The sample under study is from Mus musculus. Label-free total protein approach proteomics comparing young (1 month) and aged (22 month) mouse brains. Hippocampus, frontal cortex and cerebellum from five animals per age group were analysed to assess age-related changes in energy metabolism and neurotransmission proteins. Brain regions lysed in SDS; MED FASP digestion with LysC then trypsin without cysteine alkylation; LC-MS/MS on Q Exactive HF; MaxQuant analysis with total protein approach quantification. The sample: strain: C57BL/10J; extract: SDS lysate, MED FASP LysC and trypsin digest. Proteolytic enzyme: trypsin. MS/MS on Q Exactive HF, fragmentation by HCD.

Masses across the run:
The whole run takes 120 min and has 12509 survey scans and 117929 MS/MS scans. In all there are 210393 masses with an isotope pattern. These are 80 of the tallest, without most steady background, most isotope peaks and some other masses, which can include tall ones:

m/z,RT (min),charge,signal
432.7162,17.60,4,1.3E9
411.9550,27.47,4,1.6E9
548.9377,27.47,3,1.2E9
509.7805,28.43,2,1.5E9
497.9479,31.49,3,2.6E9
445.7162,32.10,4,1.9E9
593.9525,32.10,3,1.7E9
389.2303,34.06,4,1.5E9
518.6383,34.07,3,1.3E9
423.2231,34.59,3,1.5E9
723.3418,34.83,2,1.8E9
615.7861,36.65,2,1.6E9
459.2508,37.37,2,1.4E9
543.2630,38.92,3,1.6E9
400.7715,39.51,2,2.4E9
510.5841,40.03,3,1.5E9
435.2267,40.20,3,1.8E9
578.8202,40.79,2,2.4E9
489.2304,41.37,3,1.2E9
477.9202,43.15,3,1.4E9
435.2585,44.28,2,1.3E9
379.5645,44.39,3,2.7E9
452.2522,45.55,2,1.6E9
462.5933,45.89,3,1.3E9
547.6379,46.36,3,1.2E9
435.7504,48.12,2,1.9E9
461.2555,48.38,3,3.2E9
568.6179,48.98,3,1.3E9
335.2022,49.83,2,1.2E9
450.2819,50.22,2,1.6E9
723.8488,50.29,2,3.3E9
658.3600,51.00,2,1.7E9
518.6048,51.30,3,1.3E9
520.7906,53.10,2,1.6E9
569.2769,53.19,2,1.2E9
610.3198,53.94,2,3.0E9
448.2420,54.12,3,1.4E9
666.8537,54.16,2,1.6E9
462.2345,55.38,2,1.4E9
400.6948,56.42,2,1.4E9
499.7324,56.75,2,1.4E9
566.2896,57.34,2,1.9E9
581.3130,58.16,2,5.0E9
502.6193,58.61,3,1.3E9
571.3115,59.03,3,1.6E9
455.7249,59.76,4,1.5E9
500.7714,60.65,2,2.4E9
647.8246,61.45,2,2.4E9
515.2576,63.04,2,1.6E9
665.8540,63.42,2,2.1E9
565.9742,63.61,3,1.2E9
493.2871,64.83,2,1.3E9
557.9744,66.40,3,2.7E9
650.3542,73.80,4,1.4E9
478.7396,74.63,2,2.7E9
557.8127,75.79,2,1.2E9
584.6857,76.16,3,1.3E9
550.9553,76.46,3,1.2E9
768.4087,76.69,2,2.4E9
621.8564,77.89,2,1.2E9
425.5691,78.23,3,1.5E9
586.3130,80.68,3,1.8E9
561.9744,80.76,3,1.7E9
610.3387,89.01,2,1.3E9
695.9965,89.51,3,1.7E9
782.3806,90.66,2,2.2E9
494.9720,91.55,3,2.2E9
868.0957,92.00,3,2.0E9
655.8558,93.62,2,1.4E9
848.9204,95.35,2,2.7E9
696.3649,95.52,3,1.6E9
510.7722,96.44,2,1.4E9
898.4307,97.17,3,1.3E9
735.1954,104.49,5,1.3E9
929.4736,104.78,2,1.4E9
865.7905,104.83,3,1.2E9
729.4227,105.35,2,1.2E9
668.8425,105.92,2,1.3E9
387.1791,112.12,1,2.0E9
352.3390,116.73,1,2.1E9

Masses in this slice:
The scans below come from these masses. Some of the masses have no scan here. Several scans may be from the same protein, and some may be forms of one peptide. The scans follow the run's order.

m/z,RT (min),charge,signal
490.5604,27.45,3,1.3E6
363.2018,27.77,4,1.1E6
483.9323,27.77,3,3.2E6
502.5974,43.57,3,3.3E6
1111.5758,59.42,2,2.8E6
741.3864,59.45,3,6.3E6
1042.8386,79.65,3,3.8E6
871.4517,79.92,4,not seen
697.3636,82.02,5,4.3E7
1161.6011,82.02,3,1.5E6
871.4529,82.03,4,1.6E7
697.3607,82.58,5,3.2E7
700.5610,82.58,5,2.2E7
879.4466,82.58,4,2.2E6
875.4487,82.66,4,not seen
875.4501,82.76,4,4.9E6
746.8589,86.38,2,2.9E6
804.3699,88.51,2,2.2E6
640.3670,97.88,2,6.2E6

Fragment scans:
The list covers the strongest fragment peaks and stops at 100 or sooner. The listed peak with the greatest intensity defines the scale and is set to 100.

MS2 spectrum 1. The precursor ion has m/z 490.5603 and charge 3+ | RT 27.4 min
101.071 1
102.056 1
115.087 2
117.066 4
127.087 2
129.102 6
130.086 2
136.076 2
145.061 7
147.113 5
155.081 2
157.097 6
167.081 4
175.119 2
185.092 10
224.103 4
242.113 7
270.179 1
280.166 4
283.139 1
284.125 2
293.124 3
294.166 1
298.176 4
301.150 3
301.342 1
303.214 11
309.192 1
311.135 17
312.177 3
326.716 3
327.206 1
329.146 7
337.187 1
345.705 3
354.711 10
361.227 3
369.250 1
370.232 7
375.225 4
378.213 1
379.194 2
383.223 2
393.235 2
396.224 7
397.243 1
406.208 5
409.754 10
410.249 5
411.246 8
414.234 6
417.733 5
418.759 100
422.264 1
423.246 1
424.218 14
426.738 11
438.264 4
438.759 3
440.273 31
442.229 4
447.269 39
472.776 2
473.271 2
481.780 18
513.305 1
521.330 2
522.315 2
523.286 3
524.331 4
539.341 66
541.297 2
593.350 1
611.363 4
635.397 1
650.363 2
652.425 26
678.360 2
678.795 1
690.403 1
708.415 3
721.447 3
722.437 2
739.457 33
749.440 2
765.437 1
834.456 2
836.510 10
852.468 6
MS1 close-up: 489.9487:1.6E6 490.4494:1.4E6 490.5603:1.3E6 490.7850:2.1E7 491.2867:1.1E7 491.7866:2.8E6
Ions assigned: 175.12 is y1, 312.18 is y2, 411.25 is y3, 524.33 is y4, 611.36 is y5, 708.42 is y6, 354.71 is y6(2+), 765.44 is y7, 383.22 is y7(2+), 294.17 is y2-H2O, 393.24 is y3-H2O, 593.35 is y5-H2O, 690.40 is y6-H2O, 345.71 is y6-H2O(2+), 101.07 is Imm-Q, 102.06 is Imm-E, 136.08 is Imm-Y
What it could be:
1. (pyro)-QEYDEGGPSIVHR	fairly confident

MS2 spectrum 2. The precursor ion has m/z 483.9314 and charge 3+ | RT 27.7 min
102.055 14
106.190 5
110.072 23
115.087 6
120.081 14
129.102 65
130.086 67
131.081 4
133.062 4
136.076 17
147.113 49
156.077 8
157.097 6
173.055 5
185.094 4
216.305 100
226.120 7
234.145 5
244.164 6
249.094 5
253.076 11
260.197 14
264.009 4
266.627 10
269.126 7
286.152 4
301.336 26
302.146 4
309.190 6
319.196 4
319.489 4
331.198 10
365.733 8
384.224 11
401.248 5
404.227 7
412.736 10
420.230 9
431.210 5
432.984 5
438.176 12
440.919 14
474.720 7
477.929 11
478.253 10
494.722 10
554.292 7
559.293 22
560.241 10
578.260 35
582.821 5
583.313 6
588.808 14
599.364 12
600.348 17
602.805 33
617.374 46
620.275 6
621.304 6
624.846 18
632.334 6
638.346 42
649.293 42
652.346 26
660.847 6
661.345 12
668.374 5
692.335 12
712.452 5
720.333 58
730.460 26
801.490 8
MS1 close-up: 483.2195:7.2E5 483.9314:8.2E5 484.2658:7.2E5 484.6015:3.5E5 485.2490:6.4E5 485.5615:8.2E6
Ions assigned: 147.11 is y1, 617.37 is y5, 309.19 is y5(2+), 730.46 is y6, 365.73 is y6(2+), 801.49 is y7, 401.25 is y7(2+), 582.82 is y10(2+), 440.92 is y11(3+), 286.15 is b2, 578.26 is b4, 649.29 is b5, 720.33 is b6, 559.29 is b9(2+), 602.81 is b10(2+), 652.35 is b11(2+), 129.10 is y1-H2O, 130.09 is y1-NH3, 599.36 is y5-H2O, 600.35 is y5-NH3, 712.45 is y6-H2O, 269.13 is b2-NH3, 431.21 is b3-H2O, 560.24 is b4-H2O, 102.06 is a1, 621.30 is a5, 692.34 is a6, 477.93 is p-H2O(3+), 478.25 is p-NH3(3+), 384.22 is internal AAIQ, 136.08 is Imm-Y
What it could be:
1. ERYEAAIQRSVK	confident

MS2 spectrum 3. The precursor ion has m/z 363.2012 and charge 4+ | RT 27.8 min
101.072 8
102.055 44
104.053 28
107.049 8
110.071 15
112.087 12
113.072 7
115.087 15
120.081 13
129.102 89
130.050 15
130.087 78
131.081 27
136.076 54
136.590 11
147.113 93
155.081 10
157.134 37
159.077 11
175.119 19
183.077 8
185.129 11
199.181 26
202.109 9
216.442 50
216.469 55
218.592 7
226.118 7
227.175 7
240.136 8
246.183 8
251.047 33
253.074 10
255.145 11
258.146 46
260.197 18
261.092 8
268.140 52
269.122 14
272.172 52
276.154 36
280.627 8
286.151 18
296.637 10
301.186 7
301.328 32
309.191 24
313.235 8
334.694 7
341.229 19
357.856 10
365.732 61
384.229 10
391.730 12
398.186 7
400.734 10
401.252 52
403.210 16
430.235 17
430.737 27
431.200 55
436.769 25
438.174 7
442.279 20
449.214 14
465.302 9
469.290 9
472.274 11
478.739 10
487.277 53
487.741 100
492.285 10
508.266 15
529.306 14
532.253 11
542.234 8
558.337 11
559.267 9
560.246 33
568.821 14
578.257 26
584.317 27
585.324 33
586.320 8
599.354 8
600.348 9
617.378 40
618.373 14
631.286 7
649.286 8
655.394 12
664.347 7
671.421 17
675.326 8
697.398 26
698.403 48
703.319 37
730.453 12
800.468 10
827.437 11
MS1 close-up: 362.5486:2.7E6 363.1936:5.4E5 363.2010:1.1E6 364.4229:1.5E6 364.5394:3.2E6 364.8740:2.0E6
Same neutral mass as scan 2, at another charge and at about the same time. The peaks in common include scan 2's b2, b4, y1, y5, y5(2+), y6, y6(2+) and y7(2+).
Ions assigned: 147.11 is y1, 246.18 is y2, 617.38 is y5, 309.19 is y5(2+), 730.45 is y6, 365.73 is y6(2+), 401.25 is y7(2+), 436.77 is y8(2+), 286.15 is b2, 449.21 is b3, 578.26 is b4, 129.10 is y1-H2O, 130.09 is y1-NH3, 600.35 is y5-NH3, 492.29 is y9-H2O(2+), 268.14 is b2-H2O, 269.12 is b2-NH3, 431.20 is b3-H2O, 560.25 is b4-H2O, 280.63 is b4-H2O(2+), 631.29 is b5-H2O, 102.06 is a1, 469.29 is internal AIQR, 101.07 is Imm-Q, 112.09 is Imm-R-NH3, 136.08 is Imm-Y
What it could be:
1. ERYEAAIQRSVK	confident

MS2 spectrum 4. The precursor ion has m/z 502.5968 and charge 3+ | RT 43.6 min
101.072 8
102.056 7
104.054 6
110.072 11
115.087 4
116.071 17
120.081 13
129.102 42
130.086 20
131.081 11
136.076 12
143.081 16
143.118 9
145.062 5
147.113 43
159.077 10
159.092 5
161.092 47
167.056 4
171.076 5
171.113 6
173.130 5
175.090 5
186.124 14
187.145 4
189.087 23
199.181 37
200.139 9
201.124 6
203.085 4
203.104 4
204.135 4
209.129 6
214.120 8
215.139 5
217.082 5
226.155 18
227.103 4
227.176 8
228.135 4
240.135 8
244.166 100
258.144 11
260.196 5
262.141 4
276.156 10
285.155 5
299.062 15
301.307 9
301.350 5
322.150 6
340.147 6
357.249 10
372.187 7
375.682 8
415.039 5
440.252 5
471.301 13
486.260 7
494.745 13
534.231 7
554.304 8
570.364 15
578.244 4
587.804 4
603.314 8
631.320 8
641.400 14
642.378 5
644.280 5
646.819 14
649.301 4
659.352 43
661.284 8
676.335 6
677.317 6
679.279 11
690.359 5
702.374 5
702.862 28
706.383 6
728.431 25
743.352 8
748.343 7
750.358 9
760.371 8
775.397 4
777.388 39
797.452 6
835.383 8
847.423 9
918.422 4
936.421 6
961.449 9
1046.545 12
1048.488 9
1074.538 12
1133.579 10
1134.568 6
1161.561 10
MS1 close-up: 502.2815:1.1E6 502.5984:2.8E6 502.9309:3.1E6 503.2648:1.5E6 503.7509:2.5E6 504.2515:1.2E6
Ions assigned: 147.11 is y1, 244.17 is y2, 357.25 is y3, 570.36 is y5, 641.40 is y6, 728.43 is y7, 659.35 is y13(2+), 702.86 is y14(2+), 189.09 is b2, 679.28 is b7, 340.15 is b7(2+), 936.42 is b10, 129.10 is y1-H2O, 130.09 is y1-NH3, 226.16 is y2-H2O, 171.08 is b2-H2O, 918.42 is b10-H2O, 161.09 is a2, 240.14 is internal VSA-H2O, 258.14 is internal VSA, 285.16 is internal AVN, 372.19 is internal SAVN
What it could be:
1. TSGSRCSVSAVNLPK	confident

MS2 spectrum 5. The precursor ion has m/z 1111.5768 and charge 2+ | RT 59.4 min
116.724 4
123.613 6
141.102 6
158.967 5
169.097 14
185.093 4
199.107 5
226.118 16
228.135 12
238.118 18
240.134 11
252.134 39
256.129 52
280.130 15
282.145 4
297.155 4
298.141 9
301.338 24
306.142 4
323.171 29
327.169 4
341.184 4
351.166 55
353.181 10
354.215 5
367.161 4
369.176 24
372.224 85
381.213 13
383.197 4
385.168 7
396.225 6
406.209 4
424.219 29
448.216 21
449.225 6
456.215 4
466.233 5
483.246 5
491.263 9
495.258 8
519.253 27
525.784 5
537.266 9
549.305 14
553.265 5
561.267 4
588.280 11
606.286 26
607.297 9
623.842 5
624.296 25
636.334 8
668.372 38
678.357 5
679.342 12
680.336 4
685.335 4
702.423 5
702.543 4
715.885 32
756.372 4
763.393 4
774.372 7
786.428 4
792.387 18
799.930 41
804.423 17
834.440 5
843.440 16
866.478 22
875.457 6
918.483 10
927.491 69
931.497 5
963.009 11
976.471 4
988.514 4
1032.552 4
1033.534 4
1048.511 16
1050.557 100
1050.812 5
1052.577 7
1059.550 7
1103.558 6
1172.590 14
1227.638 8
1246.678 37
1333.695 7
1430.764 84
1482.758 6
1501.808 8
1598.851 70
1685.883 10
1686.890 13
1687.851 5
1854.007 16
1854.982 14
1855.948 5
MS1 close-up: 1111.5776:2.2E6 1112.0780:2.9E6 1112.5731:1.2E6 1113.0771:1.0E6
Ions assigned: 372.22 is y3, 668.37 is y6, 866.48 is y8, 1050.56 is y10, 1246.68 is y12, 623.84 is y12(2+), 1430.76 is y14, 715.89 is y14(2+), 1501.81 is y15, 1598.85 is y16, 799.93 is y16(2+), 1685.88 is y17, 843.44 is y17(2+), 927.49 is y19(2+), 963.01 is y20(2+), 298.14 is b3, 369.18 is b4, 466.23 is b5, 537.27 is b6, 624.30 is b7, 792.39 is b9, 976.47 is b11, 1172.59 is b13, 354.22 is y3-H2O, 1032.55 is y10-H2O, 1033.53 is y10-NH3, 834.44 is y17-H2O(2+), 918.48 is y19-H2O(2+), 280.13 is b3-H2O, 351.17 is b4-H2O, 448.22 is b5-H2O, 519.25 is b6-H2O, 606.29 is b7-H2O, 774.37 is b9-H2O, 199.11 is a2, 341.18 is a4, 141.10 is internal PA-CO, 169.10 is internal PA, 185.09 is internal SP, 226.12 is internal QP, 238.12 is internal PAS-H2O, 240.13 is internal PAA, 256.13 is internal PAS, 282.15 is internal PSP, 297.16 is internal PAQ, 353.18 is internal PASP, 381.21 is internal PSPV, 424.22 is internal PASPA, 495.26 is internal PTPAQ, 549.31 is internal PAPSPV, 1686.89 is y17 isotope
What it could be:
1. EPAAPASPAPSPVPSPTPAQPQK	confident

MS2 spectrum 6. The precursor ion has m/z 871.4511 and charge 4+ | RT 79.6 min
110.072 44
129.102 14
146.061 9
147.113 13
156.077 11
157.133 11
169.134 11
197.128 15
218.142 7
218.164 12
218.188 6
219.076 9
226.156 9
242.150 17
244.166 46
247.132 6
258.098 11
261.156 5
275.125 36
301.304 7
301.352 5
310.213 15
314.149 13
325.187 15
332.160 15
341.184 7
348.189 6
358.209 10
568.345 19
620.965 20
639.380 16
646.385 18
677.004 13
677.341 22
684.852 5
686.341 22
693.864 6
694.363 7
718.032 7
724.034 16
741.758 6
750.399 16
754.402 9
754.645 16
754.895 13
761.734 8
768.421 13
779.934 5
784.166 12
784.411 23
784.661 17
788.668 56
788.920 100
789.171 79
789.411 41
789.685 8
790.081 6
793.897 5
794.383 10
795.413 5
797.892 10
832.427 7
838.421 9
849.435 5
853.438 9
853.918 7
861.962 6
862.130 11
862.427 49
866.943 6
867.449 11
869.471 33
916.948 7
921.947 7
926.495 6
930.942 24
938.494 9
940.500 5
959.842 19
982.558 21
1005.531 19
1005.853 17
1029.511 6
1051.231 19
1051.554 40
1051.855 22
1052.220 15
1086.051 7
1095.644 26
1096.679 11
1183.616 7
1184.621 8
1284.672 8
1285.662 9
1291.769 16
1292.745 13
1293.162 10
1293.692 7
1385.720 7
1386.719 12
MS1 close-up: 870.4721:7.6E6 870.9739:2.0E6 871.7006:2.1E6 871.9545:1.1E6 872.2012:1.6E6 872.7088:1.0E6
Ions assigned: 147.11 is y1, 244.17 is y2, 358.21 is y3, 568.35 is y5, 639.38 is y6, 768.42 is y7, 869.47 is y8, 982.56 is y9, 1095.64 is y10, 795.41 is y14(2+), 129.10 is y1-H2O, 226.16 is y2-H2O, 341.18 is y3-NH3, 866.94 is p-H2O(4+), 110.07 is Imm-H
What it could be:
1. IWHHTFYNELRVAPEEHPMLLTEAPLNPK	fairly confident

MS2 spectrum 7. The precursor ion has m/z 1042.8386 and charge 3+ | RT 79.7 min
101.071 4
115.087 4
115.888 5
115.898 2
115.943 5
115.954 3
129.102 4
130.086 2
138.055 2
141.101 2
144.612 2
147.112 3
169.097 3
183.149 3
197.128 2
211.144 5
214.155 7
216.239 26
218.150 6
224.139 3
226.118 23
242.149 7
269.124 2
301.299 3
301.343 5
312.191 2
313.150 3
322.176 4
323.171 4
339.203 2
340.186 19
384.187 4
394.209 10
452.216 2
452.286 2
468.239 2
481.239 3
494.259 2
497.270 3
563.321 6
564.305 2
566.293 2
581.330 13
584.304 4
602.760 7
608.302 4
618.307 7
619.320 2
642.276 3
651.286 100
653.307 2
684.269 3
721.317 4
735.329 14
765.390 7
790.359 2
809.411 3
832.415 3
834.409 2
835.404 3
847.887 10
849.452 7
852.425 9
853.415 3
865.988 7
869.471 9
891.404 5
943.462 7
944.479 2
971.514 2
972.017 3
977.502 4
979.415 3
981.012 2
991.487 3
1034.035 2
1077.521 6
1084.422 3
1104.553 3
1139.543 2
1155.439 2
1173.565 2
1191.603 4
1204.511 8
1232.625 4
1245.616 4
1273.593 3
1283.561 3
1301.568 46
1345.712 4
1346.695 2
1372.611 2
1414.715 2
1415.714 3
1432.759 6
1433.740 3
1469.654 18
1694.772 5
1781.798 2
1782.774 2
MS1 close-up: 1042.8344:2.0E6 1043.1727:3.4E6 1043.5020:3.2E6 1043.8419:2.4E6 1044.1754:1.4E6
Ions assigned: 147.11 is y1, 218.15 is y2, 618.31 is y6, 721.32 is y7, 1204.51 is y11, 602.76 is y11(2+), 1301.57 is y12, 651.29 is y12(2+), 1372.61 is y13, 1469.65 is y14, 735.33 is y14(2+), 1694.77 is y16, 847.89 is y16(2+), 1781.80 is y17, 891.40 is y17(2+), 1139.54 is y22(2+), 1273.59 is y25(2+), 242.15 is b2, 339.20 is b3, 452.29 is b4, 581.33 is b5, 849.45 is b8, 1104.55 is b11, 1232.63 is b12, 1345.71 is b13, 129.10 is y1-H2O, 130.09 is y1-NH3, 1283.56 is y12-H2O, 642.28 is y12-H2O(2+), 790.36 is y15-H2O(2+), 224.14 is b2-H2O, 322.18 is b3-NH3, 563.32 is b5-H2O, 564.31 is b5-NH3, 832.42 is b8-NH3, 1414.72 is b14-H2O, 1415.71 is b14-NH3, 101.07 is a1, 214.16 is a2, 141.10 is internal PA-CO, 169.10 is internal PA, 183.15 is internal LP-CO, 211.14 is internal LP, 226.12 is internal PQ, 269.12 is internal PGN, 313.15 is internal NPT, 323.17 is internal PQP, 340.19 is internal PLE, 384.19 is internal PTGQ, 394.21 is internal PQPA, 452.22 is internal PPQE, 494.26 is internal PLEPG, 497.27 is internal PTGQI, 584.30 is internal PTGQIS, 608.30 is internal PLEPGN, 684.27 is internal PPQEEC
What it could be:
1. QLPLEPGNPTGQISPQPAPPQEECPSSEAK	confident

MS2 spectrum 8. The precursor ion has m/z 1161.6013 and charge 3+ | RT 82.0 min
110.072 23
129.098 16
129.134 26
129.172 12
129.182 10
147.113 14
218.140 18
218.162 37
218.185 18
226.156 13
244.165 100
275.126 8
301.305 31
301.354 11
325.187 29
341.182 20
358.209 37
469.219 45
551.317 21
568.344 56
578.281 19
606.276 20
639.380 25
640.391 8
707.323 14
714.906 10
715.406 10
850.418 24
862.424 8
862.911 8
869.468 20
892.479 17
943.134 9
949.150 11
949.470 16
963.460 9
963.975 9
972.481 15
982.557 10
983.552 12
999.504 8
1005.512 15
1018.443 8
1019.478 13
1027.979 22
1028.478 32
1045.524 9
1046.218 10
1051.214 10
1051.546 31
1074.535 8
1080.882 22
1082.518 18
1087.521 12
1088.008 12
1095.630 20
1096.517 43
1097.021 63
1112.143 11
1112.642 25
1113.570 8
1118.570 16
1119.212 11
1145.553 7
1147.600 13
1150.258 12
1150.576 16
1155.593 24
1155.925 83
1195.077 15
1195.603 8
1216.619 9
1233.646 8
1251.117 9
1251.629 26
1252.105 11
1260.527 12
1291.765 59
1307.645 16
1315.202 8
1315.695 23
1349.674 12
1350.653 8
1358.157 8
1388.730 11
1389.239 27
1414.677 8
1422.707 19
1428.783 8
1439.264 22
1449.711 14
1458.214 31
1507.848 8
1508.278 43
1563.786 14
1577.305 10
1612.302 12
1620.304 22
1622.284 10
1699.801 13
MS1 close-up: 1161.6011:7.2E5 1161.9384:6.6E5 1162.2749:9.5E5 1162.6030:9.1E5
Same neutral mass as scan 6, in a different charge state, but 2 min later. The peaks in common include scan 6's y1, y2, y3, y5, y6, y8, y9 and y10.
Ions assigned: 147.11 is y1, 244.17 is y2, 358.21 is y3, 568.34 is y5, 639.38 is y6, 869.47 is y8, 982.56 is y9, 1095.63 is y10, 1251.12 is b20(2+), 1307.65 is b21(2+), 1358.16 is b22(2+), 1422.71 is b23(2+), 1458.21 is b24(2+), 1620.30 is b27(2+), 226.16 is y2-H2O, 341.18 is y3-NH3, 551.32 is y5-NH3, 606.28 is b9-NH3(2+), 1349.67 is b22-NH3(2+), 1449.71 is b24-NH3(2+), 1155.59 is p-H2O(3+), 1155.93 is p-NH3(3+), 325.19 is internal PLN, 110.07 is Imm-H, 1251.63 is b20(2+) isotope
What it could be:
1. IWHHTFYNELRVAPEEHPMLLTEAPLNPK	fairly confident

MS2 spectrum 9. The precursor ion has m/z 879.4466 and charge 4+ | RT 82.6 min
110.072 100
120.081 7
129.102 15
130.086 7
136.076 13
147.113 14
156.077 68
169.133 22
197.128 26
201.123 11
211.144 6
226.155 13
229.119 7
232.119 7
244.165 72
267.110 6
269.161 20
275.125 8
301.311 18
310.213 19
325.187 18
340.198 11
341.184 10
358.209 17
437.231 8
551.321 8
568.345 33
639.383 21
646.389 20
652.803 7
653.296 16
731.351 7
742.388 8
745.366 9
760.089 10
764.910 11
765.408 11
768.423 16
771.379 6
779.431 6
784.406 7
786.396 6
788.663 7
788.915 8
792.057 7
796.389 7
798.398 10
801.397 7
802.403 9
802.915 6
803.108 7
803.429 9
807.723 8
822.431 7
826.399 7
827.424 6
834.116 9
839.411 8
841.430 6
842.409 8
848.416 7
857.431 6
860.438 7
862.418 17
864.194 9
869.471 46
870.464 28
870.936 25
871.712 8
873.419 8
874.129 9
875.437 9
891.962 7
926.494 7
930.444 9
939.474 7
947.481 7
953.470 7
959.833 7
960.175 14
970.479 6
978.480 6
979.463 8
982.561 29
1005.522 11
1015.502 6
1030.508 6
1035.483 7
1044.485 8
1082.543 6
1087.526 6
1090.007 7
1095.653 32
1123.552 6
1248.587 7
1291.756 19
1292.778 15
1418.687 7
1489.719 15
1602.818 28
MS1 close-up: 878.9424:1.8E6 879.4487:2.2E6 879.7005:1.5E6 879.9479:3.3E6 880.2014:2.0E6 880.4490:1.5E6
Ions assigned: none made
What it could be: no confident match

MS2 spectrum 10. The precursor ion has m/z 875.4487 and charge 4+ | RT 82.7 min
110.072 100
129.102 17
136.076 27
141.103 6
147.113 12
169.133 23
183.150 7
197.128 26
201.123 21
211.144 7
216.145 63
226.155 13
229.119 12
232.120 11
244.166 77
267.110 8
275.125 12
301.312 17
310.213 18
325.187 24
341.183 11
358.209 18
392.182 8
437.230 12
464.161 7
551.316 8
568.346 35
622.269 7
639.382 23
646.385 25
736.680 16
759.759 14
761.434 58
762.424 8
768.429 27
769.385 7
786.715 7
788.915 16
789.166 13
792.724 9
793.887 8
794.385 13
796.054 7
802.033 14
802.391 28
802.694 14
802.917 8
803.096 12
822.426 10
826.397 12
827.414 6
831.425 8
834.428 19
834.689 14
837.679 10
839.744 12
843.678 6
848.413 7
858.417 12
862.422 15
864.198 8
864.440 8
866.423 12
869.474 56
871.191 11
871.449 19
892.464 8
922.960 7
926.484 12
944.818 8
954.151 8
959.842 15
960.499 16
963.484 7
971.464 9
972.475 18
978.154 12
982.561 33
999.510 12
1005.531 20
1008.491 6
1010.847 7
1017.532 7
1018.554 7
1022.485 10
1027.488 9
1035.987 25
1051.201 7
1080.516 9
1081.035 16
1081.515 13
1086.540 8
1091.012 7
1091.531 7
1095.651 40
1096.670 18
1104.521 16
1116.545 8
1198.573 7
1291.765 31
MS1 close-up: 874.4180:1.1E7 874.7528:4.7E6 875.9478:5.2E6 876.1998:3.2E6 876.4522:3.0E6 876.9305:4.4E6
Relative to scan 8, the neutral mass is about 15.98 Da heavier. The peaks in common include scan 8's y1, y2, y3, y5, y6, y8, y9 and y10.
Ions assigned: 147.11 is y1, 244.17 is y2, 358.21 is y3, 568.35 is y5, 639.38 is y6, 768.43 is y7, 869.47 is y8, 982.56 is y9, 1095.65 is y10, 437.23 is b3, 834.43 is b13(2+), 1080.52 is b17(2+), 839.74 is b20(3+), 129.10 is y1-H2O, 226.16 is y2-H2O, 341.18 is y3-NH3, 551.32 is y5-NH3, 871.19 is p-NH3(4+), 325.19 is internal PLN, 110.07 is Imm-H, 136.08 is Imm-Y, 871.45 is p-NH3(4+) isotope
What it could be:
1. IWHHTFYNELRVAPEEHPM(ox)LLTEAPLNPK	fairly confident

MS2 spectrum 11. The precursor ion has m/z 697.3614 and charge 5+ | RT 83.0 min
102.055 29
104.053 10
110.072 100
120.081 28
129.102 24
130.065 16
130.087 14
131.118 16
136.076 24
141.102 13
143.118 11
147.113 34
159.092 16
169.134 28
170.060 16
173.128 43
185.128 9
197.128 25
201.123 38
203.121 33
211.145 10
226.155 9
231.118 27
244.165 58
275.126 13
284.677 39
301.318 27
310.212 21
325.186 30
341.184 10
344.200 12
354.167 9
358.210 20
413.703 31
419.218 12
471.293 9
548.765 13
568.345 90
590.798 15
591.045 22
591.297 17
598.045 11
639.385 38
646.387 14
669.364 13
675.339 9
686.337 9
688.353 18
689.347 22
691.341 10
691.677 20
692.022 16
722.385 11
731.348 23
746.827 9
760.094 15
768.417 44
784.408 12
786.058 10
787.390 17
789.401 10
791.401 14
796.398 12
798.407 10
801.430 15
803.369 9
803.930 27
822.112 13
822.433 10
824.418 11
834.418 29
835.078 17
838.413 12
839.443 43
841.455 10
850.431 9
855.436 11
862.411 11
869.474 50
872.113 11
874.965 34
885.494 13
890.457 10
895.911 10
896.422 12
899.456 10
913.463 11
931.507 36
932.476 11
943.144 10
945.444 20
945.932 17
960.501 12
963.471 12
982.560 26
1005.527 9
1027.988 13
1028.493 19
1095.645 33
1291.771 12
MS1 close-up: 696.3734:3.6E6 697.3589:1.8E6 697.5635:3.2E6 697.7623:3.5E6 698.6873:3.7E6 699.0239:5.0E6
The same neutral mass as scan 6, in a different charge state, but 3 min later. The peaks in common include scan 6's y2, y3, y5, y6, y7, y8, y9 and y10.
Ions assigned: 147.11 is y1, 244.17 is y2, 358.21 is y3, 471.29 is y4, 568.35 is y5, 284.68 is y5(2+), 639.39 is y6, 768.42 is y7, 869.47 is y8, 982.56 is y9, 1095.65 is y10, 675.34 is b5, 834.42 is b13(2+), 872.11 is b21(3+), 129.10 is y1-H2O, 130.09 is y1-NH3, 226.16 is y2-H2O, 341.18 is y3-NH3, 722.39 is y13-NH3(2+), 899.46 is y16-H2O(2+), 419.22 is b3-H2O, 325.19 is internal PLN, 102.06 is Imm-E, 104.05 is Imm-M, 110.07 is Imm-H, 120.08 is Imm-F, 136.08 is Imm-Y, 159.09 is Imm-W
What it could be:
1. IWHHTFYNELRVAPEEHPMLLTEAPLNPK	fairly confident

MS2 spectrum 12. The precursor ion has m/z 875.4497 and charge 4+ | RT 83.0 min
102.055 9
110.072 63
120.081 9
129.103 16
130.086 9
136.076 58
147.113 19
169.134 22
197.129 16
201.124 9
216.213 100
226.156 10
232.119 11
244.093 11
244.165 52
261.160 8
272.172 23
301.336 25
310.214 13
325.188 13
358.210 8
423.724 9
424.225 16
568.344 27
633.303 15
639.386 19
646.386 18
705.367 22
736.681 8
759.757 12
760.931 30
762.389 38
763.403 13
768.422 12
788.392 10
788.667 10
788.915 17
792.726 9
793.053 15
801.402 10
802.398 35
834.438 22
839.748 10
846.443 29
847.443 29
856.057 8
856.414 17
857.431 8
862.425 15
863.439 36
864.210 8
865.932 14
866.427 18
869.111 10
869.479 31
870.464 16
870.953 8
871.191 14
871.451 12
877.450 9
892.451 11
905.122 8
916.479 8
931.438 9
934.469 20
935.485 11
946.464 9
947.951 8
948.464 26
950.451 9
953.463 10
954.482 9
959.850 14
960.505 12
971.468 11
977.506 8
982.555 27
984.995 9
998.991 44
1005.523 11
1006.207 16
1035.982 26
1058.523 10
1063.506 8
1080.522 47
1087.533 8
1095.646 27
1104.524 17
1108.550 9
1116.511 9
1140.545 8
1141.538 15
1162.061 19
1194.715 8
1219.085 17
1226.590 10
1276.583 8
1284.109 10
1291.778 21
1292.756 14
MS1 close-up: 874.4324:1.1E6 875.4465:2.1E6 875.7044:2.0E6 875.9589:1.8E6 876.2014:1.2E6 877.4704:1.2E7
The same precursor as scan 10 and at about the same time. The peaks in common include that scan's y2, y3, y5, y6, y7, y8, y9 and y10.
Ions assigned: 147.11 is y1, 244.17 is y2, 358.21 is y3, 568.34 is y5, 639.39 is y6, 768.42 is y7, 869.48 is y8, 982.56 is y9, 1095.65 is y10, 916.48 is y16(2+), 834.44 is b13(2+), 1080.52 is b17(2+), 839.75 is b20(3+), 877.45 is b21(3+), 129.10 is y1-H2O, 130.09 is y1-NH3, 226.16 is y2-H2O, 272.17 is a2, 870.95 is p-H2O(4+), 871.19 is p-NH3(4+), 325.19 is internal PLN, 102.06 is Imm-E, 110.07 is Imm-H, 120.08 is Imm-F, 136.08 is Imm-Y
What it could be:
1. IWHHTFYNELRVAPEEHPM(ox)LLTEAPLNPK	fairly confident

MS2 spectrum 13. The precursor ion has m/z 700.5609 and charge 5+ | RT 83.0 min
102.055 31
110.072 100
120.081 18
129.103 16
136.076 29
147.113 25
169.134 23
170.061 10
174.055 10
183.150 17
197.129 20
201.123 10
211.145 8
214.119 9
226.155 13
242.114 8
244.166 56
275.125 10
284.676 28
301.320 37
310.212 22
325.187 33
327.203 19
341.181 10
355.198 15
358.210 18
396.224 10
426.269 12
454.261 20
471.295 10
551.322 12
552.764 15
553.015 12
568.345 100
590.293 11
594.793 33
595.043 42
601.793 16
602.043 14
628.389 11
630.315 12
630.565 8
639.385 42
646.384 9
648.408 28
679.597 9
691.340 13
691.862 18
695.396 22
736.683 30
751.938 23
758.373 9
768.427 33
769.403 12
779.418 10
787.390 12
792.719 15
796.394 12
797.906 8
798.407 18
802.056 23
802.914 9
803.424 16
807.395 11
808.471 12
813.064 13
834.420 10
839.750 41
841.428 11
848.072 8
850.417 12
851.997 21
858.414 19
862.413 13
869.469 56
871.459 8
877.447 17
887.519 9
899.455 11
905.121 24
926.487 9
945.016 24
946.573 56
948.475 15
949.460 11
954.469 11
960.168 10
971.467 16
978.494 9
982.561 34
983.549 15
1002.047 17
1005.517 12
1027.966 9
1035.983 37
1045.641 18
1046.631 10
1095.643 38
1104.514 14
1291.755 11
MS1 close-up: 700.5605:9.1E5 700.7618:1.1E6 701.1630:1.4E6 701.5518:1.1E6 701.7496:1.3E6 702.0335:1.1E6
The same neutral mass as scan 12, at another charge and at about the same time. Recurring here: that scan's y2, y3, y5, y6, y7, y8, y9 and y10.
Ions assigned: 147.11 is y1, 244.17 is y2, 358.21 is y3, 471.30 is y4, 568.35 is y5, 284.68 is y5(2+), 639.39 is y6, 768.43 is y7, 869.47 is y8, 982.56 is y9, 1095.64 is y10, 803.42 is y14(2+), 834.42 is b13(2+), 802.06 is b19(3+), 839.75 is b20(3+), 877.45 is b21(3+), 129.10 is y1-H2O, 226.16 is y2-H2O, 341.18 is y3-NH3, 454.26 is y4-NH3, 551.32 is y5-NH3, 325.19 is internal PLN, 396.22 is internal APLN, 102.06 is Imm-E, 110.07 is Imm-H, 120.08 is Imm-F, 136.08 is Imm-Y
What it could be:
1. IWHHTFYNELRVAPEEHPM(ox)LLTEAPLNPK	fairly confident
Probably co-isolated: SGPIVGGALPPPPIK, 2+, precursor 700.42. Ions: 242.11 is b3, 355.20 is b4, 648.41 is y6, 946.57 is y10, 1045.64 is y11

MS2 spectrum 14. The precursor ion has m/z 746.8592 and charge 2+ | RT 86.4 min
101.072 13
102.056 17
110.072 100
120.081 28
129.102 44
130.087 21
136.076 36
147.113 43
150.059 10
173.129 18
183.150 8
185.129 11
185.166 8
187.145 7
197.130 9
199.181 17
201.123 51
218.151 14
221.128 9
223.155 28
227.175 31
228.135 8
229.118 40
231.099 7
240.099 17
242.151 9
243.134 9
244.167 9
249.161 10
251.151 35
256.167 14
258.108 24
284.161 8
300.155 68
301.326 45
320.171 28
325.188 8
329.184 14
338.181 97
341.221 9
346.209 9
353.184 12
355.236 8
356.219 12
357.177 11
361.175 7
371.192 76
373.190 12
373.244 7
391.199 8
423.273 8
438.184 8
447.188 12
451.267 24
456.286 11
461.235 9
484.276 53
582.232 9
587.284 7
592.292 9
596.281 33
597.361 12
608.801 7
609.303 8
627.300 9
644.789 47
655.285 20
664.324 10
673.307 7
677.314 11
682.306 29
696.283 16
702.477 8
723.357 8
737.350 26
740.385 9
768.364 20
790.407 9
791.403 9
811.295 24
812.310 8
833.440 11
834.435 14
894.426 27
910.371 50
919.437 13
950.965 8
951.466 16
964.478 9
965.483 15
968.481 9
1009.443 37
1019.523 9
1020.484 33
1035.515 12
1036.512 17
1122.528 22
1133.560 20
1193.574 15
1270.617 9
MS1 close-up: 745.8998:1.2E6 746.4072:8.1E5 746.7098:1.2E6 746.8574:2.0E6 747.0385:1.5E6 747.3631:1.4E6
Ions assigned: 147.11 is y1, 438.18 is y4, 582.23 is y6, 696.28 is y7, 910.37 is y9, 1009.44 is y10, 1122.53 is y11, 1193.57 is y12, 229.12 is b2, 300.16 is b3, 371.19 is b4, 484.28 is b5, 129.10 is y1-H2O, 130.09 is y1-NH3, 353.18 is b4-H2O, 201.12 is a2, 256.17 is internal IAA, 355.24 is internal AALV
What it could be:
1. DIAALVVDNGSGMCK	confident

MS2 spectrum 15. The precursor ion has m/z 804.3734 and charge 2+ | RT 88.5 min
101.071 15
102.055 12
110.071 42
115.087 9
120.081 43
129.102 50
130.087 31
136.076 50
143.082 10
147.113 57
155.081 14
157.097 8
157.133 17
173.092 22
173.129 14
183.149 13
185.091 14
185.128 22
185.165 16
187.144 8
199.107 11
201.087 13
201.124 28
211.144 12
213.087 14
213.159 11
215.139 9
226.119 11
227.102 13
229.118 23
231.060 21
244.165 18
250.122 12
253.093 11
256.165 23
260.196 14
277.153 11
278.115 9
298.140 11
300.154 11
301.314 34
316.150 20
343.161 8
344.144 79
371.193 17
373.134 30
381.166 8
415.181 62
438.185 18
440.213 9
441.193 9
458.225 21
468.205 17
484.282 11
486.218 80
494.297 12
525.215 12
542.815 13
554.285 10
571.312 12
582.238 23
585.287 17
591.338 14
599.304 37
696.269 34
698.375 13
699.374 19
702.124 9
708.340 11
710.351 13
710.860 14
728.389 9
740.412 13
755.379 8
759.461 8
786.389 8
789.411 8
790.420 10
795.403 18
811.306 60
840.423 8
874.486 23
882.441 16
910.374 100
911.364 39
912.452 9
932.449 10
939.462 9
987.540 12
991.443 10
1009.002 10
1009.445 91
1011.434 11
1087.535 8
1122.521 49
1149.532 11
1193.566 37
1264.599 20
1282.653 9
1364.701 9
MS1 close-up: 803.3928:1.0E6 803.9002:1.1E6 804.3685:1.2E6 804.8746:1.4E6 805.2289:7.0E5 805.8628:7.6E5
Relative to scan 14, the neutral mass is about 115.03 Da heavier. Recurring here: that scan's y1, y4, y6, y7, y9, y10, y11 and y12. Moved by the same mass: that scan's b2 to 344.14 (b3 here), b3 to 415.18 (b4 here), b4 to 486.22 (b5 here), b5 to 599.30 (b6 here).
Ions assigned: 147.11 is y1, 250.12 is y2, 381.17 is y3, 438.19 is y4, 525.22 is y5, 582.24 is y6, 696.27 is y7, 811.31 is y8, 910.37 is y9, 1009.45 is y10, 1122.52 is y11, 1193.57 is y12, 1264.60 is y13, 231.06 is b2, 344.14 is b3, 415.18 is b4, 486.22 is b5, 599.30 is b6, 698.38 is b7, 912.45 is b9, 129.10 is y1-H2O, 130.09 is y1-NH3, 991.44 is y10-H2O, 468.21 is b5-H2O, 316.15 is a3, 458.23 is a5, 571.31 is a6, 115.09 is internal AA-CO, 143.08 is internal AA, 157.13 is internal IA-CO, 185.13 is internal IA, 185.17 is internal LV-CO, 201.12 is internal DI-CO, 213.16 is internal LV, 229.12 is internal DI, 256.17 is internal IAA, 300.15 is internal DIA, 371.19 is internal DIAA
What it could be:
1. DDIAALVVDNGSGMCK	confident

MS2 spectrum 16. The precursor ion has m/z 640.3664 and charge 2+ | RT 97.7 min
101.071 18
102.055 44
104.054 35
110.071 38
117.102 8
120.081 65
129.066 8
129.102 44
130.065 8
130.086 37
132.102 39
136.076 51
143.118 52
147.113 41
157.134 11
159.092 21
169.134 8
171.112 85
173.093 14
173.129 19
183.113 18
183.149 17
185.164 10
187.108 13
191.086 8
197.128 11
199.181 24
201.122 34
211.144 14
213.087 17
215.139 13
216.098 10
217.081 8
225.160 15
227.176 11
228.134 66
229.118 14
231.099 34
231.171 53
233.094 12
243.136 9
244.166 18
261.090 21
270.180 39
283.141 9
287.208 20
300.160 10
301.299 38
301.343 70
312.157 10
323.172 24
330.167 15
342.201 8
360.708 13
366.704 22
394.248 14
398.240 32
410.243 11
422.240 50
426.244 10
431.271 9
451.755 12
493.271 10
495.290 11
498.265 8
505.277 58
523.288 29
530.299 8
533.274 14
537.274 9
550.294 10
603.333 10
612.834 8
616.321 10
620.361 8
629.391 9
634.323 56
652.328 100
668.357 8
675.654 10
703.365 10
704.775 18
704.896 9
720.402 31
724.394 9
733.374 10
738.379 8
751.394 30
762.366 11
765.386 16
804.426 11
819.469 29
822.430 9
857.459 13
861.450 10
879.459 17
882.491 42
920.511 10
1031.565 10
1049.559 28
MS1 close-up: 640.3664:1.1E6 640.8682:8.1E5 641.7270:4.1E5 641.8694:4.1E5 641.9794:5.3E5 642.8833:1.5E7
Ions assigned: 132.10 is y1, 231.17 is y2, 882.49 is y8, 171.11 is b2, 270.18 is b3, 398.24 is b4, 495.29 is b5, 720.40 is b7, 819.47 is b8, 920.51 is b9, 1049.56 is b10, 342.20 is y3-H2O, 143.12 is a2, 312.16 is internal VTE-H2O, 323.17 is internal QPP, 330.17 is internal VTE, 422.24 is internal VQPP, 523.29 is internal PPQVT, 652.33 is internal PPQVTE, 101.07 is Imm-Q, 102.06 is Imm-E
What it could be:
1. AVVQPPQVTEVL	confident

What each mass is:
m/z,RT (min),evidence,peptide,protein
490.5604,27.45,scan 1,(pyro)-QEYDEGGPSIVHR,a variant or close relative of Actb
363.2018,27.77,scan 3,ERYEAAIQRSVK,Map7d1
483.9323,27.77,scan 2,ERYEAAIQRSVK,Map7d1
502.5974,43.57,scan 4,TSGSRCSVSAVNLPK,Map7d1
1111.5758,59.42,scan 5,EPAAPASPAPSPVPSPTPAQPQK,Map7d1
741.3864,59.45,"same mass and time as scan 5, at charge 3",EPAAPASPAPSPVPSPTPAQPQK,Map7d1
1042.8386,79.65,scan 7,QLPLEPGNPTGQISPQPAPPQEECPSSEAK,Map7d1
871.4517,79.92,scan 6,IWHHTFYNELRVAPEEHPMLLTEAPLNPK,a variant or close relative of Actb
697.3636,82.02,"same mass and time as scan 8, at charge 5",IWHHTFYNELRVAPEEHPMLLTEAPLNPK,a variant or close relative of Actb
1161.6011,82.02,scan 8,IWHHTFYNELRVAPEEHPMLLTEAPLNPK,a variant or close relative of Actb
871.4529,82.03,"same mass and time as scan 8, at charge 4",IWHHTFYNELRVAPEEHPMLLTEAPLNPK,a variant or close relative of Actb
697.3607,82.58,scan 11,IWHHTFYNELRVAPEEHPMLLTEAPLNPK,a variant or close relative of Actb
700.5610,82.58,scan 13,IWHHTFYNELRVAPEEHPM(ox)LLTEAPLNPK,a variant or close relative of Actb
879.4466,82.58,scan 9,unknown,-
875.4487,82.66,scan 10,IWHHTFYNELRVAPEEHPM(ox)LLTEAPLNPK,a variant or close relative of Actb
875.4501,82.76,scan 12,IWHHTFYNELRVAPEEHPM(ox)LLTEAPLNPK,a variant or close relative of Actb
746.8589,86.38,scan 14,DIAALVVDNGSGMCK,Actb
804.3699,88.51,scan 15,DDIAALVVDNGSGMCK,Actb
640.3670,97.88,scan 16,AVVQPPQVTEVL,Map7d1

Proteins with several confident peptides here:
- Scans 1, 6, 8, 10, 11, 12, 13, 14 and 15: 4 peptides of Actin, cytoplasmic 1 (Actb, P60710) or of its close relatives.
- Scans 2, 3, 4, 5, 7 and 16: 5 peptides of MAP7 domain-containing protein 1 (Map7d1, A2AJI0). These scans cover residues 65-94, 211-222, 248-262, 538-560 and 835-846 of its 846 residues.